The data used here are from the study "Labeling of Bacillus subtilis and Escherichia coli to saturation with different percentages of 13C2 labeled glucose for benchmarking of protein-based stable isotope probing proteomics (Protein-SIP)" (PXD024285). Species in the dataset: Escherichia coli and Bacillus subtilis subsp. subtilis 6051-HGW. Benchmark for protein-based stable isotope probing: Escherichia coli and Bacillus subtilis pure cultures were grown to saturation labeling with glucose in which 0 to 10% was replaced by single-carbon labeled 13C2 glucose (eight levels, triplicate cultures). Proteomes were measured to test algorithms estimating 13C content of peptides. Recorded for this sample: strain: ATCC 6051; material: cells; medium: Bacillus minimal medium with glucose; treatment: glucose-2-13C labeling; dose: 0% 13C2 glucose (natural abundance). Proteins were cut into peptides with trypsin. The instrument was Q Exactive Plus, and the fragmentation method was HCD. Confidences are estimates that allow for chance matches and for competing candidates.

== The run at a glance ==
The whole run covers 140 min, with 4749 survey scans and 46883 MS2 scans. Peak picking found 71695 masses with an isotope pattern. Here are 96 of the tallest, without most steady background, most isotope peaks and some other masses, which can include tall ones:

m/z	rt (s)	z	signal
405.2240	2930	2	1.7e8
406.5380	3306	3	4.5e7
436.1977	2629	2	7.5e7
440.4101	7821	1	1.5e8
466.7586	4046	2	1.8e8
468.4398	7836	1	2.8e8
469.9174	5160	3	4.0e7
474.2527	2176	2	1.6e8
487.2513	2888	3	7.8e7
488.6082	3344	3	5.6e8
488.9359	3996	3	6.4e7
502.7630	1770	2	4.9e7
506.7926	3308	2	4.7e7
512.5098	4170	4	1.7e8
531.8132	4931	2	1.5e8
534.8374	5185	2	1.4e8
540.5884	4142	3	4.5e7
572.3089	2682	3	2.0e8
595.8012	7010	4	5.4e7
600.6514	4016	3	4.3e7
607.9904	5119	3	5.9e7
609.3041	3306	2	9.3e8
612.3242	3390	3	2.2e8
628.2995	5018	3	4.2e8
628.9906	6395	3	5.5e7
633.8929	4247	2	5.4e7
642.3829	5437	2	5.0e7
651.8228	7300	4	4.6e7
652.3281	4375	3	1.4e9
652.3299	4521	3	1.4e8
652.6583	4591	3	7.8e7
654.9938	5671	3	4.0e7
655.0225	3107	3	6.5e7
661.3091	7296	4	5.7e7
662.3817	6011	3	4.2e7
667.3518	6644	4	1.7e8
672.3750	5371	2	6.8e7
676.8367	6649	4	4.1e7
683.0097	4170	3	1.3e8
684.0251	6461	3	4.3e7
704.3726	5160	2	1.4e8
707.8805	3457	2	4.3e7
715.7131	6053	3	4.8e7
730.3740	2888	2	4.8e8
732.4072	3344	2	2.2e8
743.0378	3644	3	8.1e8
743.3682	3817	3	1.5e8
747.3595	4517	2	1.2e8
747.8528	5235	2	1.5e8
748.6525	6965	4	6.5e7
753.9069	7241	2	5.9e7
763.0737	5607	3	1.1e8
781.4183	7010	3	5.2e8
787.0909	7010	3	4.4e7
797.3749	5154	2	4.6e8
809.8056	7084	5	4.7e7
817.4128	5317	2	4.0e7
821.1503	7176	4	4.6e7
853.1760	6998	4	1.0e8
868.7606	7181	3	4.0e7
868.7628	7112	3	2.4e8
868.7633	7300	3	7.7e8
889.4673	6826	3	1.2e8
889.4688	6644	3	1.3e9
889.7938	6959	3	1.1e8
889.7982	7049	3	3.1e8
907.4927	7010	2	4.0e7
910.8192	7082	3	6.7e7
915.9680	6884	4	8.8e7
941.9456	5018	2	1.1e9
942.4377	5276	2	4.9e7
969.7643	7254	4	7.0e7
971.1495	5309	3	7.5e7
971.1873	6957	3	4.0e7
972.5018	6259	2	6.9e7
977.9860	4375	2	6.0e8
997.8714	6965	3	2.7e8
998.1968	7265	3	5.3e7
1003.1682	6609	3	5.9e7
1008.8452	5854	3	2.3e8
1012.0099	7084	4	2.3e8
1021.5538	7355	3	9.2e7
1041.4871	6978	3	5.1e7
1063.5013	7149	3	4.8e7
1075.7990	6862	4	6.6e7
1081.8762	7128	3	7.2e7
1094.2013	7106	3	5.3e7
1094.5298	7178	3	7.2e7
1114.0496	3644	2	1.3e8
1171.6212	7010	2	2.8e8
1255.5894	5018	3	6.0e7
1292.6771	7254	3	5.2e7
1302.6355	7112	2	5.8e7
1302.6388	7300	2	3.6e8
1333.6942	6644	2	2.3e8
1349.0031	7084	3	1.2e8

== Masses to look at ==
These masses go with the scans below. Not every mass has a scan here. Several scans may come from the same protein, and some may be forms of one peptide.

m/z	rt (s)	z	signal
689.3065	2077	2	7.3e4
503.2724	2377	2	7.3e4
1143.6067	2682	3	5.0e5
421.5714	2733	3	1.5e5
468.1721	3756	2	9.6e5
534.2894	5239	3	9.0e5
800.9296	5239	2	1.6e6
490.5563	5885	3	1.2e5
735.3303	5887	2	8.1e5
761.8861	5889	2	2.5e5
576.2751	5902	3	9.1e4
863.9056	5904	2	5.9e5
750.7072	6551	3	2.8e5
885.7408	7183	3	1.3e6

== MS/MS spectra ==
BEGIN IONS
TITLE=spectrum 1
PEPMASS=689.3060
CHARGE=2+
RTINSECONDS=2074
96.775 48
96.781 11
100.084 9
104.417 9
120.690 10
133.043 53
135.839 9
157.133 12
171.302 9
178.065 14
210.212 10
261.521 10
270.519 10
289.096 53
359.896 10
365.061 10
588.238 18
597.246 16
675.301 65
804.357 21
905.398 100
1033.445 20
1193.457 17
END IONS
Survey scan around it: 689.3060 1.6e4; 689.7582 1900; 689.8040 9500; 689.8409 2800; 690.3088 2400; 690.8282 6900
Peak annotations: 133.043 imm. C(cam); 157.133 a2; 289.096 int C[Carbamidomethyl]Q; 588.238 y10-H2O²⁺; 597.246 y10²⁺; 675.301 y6; 804.357 y7; 905.398 y8; 1033.445 y9
ID: LAC[Carbamidomethyl]QTEGNEAER
Certainty: high, 90%
Could also be: n/a
Protein: UPF0738 protein YjbL (yjbL, O31610)

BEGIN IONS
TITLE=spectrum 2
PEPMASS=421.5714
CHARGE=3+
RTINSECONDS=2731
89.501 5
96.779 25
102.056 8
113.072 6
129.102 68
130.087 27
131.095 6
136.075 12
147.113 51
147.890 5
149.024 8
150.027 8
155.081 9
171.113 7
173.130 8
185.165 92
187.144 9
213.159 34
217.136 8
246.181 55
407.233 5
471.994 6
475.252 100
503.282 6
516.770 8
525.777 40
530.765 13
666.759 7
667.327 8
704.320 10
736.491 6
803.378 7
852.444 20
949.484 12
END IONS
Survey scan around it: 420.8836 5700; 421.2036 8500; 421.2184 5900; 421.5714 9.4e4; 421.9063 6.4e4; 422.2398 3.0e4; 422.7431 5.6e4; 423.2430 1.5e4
Peak annotations: 102.056 imm. E; 129.102 y1-H2O; 130.087 y1-NH3; 136.075 imm. Y; 147.113 y1; 155.081 int PG; 185.165 a2; 213.159 b2; 246.181 y2; 475.252 y8²⁺; 516.770 y9-H2O²⁺; 525.777 y9²⁺; 667.327 y5; 704.320 int PGKEYE; 852.444 y7
ID: VLTPGKEYEVK
Certainty: very high, 99%
Could also be: n/a
Protein: Uncharacterized protein YozC (yozC, O31848)

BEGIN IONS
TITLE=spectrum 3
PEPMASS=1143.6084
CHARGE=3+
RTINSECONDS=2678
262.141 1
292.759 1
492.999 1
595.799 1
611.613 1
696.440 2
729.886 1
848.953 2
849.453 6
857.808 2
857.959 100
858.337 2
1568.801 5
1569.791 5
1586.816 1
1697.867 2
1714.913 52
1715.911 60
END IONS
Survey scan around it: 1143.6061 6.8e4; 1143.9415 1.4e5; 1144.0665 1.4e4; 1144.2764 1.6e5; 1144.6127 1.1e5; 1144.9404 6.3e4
Peak annotations: 848.953 b15-H2O²⁺; 849.453 y16-NH3²⁺; 857.959 b15²⁺; 1697.867 b15-NH3; 1714.913 b15; 1715.911 b15 13C
ID: IYNLPGKPDIQISQM[Oxidation]FPADALVSSPRAEKAR
Certainty: very low, 35%
Could also be: n/a
Protein: Lipoprotein (eprK, Q8X6G6, Escherichia coli), if the peptide is right

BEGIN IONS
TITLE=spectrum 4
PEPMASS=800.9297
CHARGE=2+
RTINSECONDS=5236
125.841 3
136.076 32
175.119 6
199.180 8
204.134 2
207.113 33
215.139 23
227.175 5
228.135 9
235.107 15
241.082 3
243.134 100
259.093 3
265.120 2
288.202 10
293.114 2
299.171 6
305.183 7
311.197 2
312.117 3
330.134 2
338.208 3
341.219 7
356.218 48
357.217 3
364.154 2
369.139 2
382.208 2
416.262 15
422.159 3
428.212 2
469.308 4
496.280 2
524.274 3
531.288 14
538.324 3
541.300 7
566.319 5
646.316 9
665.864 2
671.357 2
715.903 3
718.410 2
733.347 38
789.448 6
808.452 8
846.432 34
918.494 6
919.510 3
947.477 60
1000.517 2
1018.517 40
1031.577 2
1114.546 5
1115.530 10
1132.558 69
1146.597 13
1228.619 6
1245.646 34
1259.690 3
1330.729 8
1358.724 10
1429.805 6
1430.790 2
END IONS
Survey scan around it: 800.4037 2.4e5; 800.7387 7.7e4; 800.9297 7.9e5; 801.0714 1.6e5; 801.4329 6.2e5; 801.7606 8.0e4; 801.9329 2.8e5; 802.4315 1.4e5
Peak annotations: 175.119 y1; 199.180 int IL-CO; 215.139 a2; 227.175 int IL; 228.135 int LN; 243.134 b2; 288.202 y2; 299.171 int LNA; 338.208 b3-H2O; 341.219 int ILN; 356.218 b3; 416.262 y3; 531.288 y4; 566.319 b5-NH3; 646.316 y5; 671.357 y12-NH3²⁺; 733.347 y6; 846.432 y7; 947.477 y8; 1018.517 y9; 1114.546 y10-H2O; 1115.530 y10-NH3; 1132.558 y10; 1228.619 y11-NH3; 1245.646 y11; 1358.724 y12
ID: IEILNATLSDDQLR
Certainty: very high, 99%
Could also be: n/a
Protein: UPF0738 protein YjbL (yjbL, O31610)
Probably co-isolated: AYEEAGYSVVAIDLEAGKEVTGK, charge 3, m/z 800.40; its peaks: 204.134 y2; 235.107 b2; 305.183 y3; 718.410 y7; 789.448 y8; 918.494 y9; 1031.577 y10; 1146.597 y11; 1259.690 y12; 1330.729 y13

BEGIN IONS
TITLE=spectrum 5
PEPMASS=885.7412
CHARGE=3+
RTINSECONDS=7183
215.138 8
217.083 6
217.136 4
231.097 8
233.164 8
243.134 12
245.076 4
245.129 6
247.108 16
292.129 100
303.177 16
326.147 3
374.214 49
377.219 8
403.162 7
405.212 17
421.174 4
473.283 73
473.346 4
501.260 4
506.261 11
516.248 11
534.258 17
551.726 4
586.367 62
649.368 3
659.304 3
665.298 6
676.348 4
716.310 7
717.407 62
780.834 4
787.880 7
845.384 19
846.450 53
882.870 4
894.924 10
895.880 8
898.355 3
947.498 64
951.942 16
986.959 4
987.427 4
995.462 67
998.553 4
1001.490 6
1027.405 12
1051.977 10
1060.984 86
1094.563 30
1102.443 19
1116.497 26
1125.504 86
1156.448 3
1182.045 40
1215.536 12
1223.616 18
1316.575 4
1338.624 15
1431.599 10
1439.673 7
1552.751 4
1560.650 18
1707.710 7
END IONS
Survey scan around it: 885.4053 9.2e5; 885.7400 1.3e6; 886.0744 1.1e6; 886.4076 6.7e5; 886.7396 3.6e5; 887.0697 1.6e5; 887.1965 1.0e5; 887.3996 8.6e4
Peak annotations: no assignments
ID: unidentified

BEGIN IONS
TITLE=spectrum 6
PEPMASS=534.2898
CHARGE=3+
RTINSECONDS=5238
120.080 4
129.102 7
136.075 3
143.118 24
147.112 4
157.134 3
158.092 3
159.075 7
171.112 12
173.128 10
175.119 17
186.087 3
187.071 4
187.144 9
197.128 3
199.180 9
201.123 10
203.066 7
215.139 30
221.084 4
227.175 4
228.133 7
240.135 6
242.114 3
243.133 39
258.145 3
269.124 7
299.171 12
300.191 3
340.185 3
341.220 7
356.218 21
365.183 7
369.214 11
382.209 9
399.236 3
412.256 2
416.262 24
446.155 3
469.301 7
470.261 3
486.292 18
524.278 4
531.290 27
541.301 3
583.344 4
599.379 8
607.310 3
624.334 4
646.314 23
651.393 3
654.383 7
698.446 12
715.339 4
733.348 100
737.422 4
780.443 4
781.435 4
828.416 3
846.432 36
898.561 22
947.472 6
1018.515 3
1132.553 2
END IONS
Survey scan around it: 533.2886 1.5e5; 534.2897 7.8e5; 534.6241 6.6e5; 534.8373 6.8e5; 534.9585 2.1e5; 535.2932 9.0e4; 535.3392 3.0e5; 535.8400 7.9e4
The same neutral mass as scan 4, at another charge and at about the same time. Recurring here: that scan's y3, y4, y5, y6, y7, y8, y9 and y10.
Peak annotations: 158.092 y1-NH3; 173.128 int LS-CO; 175.119 y1; 186.087 int NA; 199.180 int IL-CO; 201.123 int LS; 203.066 int SD; 215.139 a2; 227.175 int IL; 228.133 int LN; 243.133 b2; 299.171 int LNA; 341.220 int ILN; 356.218 b3; 399.236 y3-NH3; 412.256 int ILNA; 416.262 y3; 446.155 int SDDQ; 469.301 b4; 470.261 int EILN; 531.290 y4; 583.344 b5; 646.314 y5; 654.383 b6; 715.339 y6-H2O; 733.348 y6; 737.422 b7-H2O; 828.416 y7-H2O; 846.432 y7; 947.472 y8; 1018.515 y9; 1132.553 y10
ID: IEILNATLSDDQLR
Certainty: very high, 99%
Could also be: n/a
Protein: UPF0738 protein YjbL (yjbL, O31610)
Probably co-isolated: AVSLVLPELK, charge 2, m/z 534.84; its peaks: 147.112 y1; 171.112 b2; 258.145 b3; 486.292 y4; 599.379 y5; 698.446 y6; 898.561 y8

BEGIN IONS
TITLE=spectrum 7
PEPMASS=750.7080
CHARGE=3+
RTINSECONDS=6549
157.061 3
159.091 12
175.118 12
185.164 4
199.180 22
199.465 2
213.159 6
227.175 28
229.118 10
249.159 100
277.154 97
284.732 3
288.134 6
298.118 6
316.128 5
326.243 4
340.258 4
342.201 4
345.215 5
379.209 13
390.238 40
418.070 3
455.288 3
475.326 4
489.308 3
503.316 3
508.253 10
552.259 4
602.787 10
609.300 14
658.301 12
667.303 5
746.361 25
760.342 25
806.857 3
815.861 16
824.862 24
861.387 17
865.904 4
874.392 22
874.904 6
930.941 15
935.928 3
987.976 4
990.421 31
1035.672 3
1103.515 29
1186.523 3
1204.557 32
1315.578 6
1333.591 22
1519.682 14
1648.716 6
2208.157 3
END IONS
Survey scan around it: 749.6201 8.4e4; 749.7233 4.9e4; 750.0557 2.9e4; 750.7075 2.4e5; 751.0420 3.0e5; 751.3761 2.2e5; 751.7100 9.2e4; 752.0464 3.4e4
Peak annotations: 159.091 imm. W; 175.118 y1; 185.164 int LV-CO; 199.180 int LL-CO; 213.159 int LV; 227.175 int LL; 229.118 int VE; 249.159 a2; 277.154 b2; 288.134 int EW-CO; 298.118 int EW-H2O; 316.128 int EW; 326.243 int LLV; 340.258 int LLL; 342.201 int LVE; 379.209 y3; 390.238 b3; 455.288 int LLVE; 475.326 a4; 503.316 b4; 508.253 y4; 552.259 y9²⁺; 602.787 y10²⁺; 609.300 y5; 658.301 y11-H2O²⁺; 667.303 y11²⁺; 746.361 y6; 760.342 y12²⁺; 815.861 y13-H2O²⁺; 824.862 y13²⁺; 861.387 y7; 874.392 y14²⁺; 930.941 y15²⁺; 990.421 y8; 1103.515 y9; 1204.557 y10; 1315.578 y11-H2O; 1333.591 y11; 1519.682 y12; 1648.716 y13
ID: YLLLVEWETLEDHTEGFR
Certainty: very high, 99%
Could also be: n/a
Protein: Uncharacterized protein YczJ (yczJ, O31484)

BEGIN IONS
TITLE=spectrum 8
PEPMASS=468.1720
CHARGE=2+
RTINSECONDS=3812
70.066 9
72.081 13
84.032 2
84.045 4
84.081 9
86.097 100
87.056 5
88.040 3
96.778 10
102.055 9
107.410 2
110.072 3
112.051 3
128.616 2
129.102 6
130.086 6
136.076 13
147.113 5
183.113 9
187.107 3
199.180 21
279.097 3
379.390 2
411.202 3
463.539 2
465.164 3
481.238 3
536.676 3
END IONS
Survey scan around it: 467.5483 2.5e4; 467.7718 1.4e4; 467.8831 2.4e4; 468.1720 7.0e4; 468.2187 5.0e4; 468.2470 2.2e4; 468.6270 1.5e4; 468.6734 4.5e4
Peak annotations: no assignments
ID: no confident match

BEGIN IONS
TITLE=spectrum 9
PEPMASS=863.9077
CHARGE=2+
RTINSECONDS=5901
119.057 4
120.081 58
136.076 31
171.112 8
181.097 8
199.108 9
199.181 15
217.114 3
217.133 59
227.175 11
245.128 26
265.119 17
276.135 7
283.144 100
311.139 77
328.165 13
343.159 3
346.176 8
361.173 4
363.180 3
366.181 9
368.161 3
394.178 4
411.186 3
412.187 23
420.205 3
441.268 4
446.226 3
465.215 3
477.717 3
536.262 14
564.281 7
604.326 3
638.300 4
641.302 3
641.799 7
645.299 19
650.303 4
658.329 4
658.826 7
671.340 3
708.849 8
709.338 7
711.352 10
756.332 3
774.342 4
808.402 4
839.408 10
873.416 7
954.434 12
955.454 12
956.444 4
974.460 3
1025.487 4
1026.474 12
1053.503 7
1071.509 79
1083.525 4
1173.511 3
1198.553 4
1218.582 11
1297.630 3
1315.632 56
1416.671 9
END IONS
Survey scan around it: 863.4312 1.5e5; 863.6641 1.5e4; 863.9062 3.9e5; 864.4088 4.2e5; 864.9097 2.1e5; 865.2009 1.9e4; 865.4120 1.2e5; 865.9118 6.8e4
Peak annotations: 120.081 imm. F; 136.076 imm. Y; 171.112 int TP-CO; 181.097 int TP-H2O; 199.108 int TP; 217.133 int PF-CO; 245.128 int PF; 265.119 int YT; 276.135 int FQ; 283.144 a2; 311.139 b2; 328.165 int TPF-H2O; 343.159 y3-H2O; 346.176 int TPF; 361.173 y3; 366.181 int VEH; 394.178 b3-H2O; 412.187 b3; 536.262 y9²⁺; 564.281 int PTVEH; 638.300 b5-H2O; 645.299 y5; 658.329 y11²⁺; 671.340 int PFPTVE; 708.849 y12²⁺; 711.352 int PTVEHF; 756.332 y6-H2O; 774.342 y6; 873.416 y7; 956.444 y8-H2O; 974.460 y8; 1053.503 y9-H2O; 1071.509 y9; 1218.582 y10; 1297.630 y11-H2O; 1315.632 y11; 1416.671 y12
ID: FYTPFPTVEHFQDV
Certainty: very high, 99%
Could also be: n/a
Protein: Uncharacterized protein YczJ (yczJ, O31484)

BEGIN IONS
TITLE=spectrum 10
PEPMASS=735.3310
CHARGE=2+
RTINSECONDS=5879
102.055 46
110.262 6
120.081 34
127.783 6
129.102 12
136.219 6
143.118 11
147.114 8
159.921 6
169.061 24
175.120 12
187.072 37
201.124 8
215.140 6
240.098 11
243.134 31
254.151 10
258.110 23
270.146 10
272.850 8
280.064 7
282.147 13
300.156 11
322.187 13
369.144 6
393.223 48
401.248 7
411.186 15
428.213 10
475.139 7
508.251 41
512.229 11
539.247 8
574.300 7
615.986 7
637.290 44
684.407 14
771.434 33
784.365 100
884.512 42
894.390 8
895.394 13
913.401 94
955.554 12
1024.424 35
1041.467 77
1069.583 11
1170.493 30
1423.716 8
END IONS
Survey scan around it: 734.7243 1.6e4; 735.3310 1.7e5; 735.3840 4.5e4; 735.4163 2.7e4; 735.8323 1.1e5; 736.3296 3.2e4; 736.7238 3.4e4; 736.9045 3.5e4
Peak annotations: 102.055 a1; 120.081 imm. F; 169.061 b2-H2O; 175.120 y1; 187.072 b2; 215.140 int LE-CO; 240.098 int EQ-H2O; 243.134 int LE; 258.110 int EQ; 282.147 b3-H2O; 300.156 b3; 322.187 y2; 393.223 y3; 411.186 b4-H2O; 428.213 int GLEQ; 508.251 y4; 512.229 y8-H2O²⁺; 539.247 b5-H2O; 637.290 y5; 784.365 y6; 895.394 y7-H2O; 913.401 y7; 1024.424 y8-NH3; 1041.467 y8; 1170.493 y9
ID: EGLEQEFEDAFR
Certainty: very high, 99%
Could also be: n/a
Protein: Uncharacterized protein YczJ (yczJ, O31484)

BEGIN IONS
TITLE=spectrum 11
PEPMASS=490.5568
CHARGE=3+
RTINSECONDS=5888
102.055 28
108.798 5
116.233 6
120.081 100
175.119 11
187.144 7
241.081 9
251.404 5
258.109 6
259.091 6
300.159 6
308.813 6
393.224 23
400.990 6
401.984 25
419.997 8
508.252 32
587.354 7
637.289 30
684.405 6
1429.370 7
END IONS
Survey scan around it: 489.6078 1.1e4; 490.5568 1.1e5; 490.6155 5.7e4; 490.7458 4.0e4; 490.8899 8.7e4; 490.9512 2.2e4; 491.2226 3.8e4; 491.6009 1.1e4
Same neutral mass as scan 10, in a different charge state and at about the same time. The peaks in common include scan 10's b3, y1, y3, y4 and y5.
Peak annotations: 102.055 a1; 120.081 imm. F; 175.119 y1; 258.109 int EQ; 300.159 b3; 393.224 y3; 508.252 y4; 637.289 y5
ID: EGLEQEFEDAFR
Certainty: high, 90%
Could also be: n/a
Protein: Uncharacterized protein YczJ (yczJ, O31484)

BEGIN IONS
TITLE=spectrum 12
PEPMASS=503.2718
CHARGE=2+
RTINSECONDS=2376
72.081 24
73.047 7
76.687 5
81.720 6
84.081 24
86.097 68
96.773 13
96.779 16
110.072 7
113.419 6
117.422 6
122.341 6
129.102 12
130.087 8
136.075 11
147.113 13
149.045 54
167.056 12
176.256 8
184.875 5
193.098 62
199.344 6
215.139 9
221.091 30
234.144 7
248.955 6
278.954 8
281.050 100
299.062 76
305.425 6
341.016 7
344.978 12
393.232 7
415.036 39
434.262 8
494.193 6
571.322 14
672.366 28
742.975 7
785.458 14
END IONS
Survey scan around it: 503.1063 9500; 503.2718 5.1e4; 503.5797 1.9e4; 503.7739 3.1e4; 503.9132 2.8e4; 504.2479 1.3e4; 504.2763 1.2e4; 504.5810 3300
Peak annotations: 84.081 imm. K-NH3; 86.097 imm. L/I; 110.072 imm. H; 129.102 y1-H2O; 130.087 y1-NH3; 136.075 imm. Y; 147.113 y1; 193.098 a2; 221.091 b2; 234.144 y2; 393.232 y7²⁺; 434.262 y4; 571.322 y5; 672.366 y6; 785.458 y7
ID: GYITHSLSK
Certainty: very high, 99%
Could also be: n/a
Protein: Uncharacterized protein YczJ (yczJ, O31484)

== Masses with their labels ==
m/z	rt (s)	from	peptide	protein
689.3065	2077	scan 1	LAC[Carbamidomethyl]QTEGNEAER	yjbL
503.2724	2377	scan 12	GYITHSLSK	yczJ
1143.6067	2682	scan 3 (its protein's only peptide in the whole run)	IYNLPGKPDIQISQM[Oxidation]FPADALVSSPRAEKAR (only a guess)	eprK, if the peptide is right (rests on one peptide)
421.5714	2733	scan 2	VLTPGKEYEVK	yozC
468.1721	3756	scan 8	unknown	-
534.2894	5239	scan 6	IEILNATLSDDQLR	yjbL
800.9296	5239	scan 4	IEILNATLSDDQLR	yjbL
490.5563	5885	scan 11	EGLEQEFEDAFR	yczJ
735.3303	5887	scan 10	EGLEQEFEDAFR	yczJ
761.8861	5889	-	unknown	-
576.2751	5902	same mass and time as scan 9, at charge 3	FYTPFPTVEHFQDV	yczJ
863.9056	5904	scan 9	FYTPFPTVEHFQDV	yczJ
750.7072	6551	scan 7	YLLLVEWETLEDHTEGFR	yczJ
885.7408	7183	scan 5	unknown	-

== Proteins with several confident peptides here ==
- Scans 1, 4 and 6: 2 peptides of UPF0738 protein YjbL (yjbL, O31610). These scans cover residues 5-30 of its 122 residues.
- Scans 7, 9, 10, 11 and 12: 4 peptides of Uncharacterized protein YczJ (yczJ, O31484). These scans cover residues 12-23, 34-42, 50-67 and 82-95 of its 95 residues.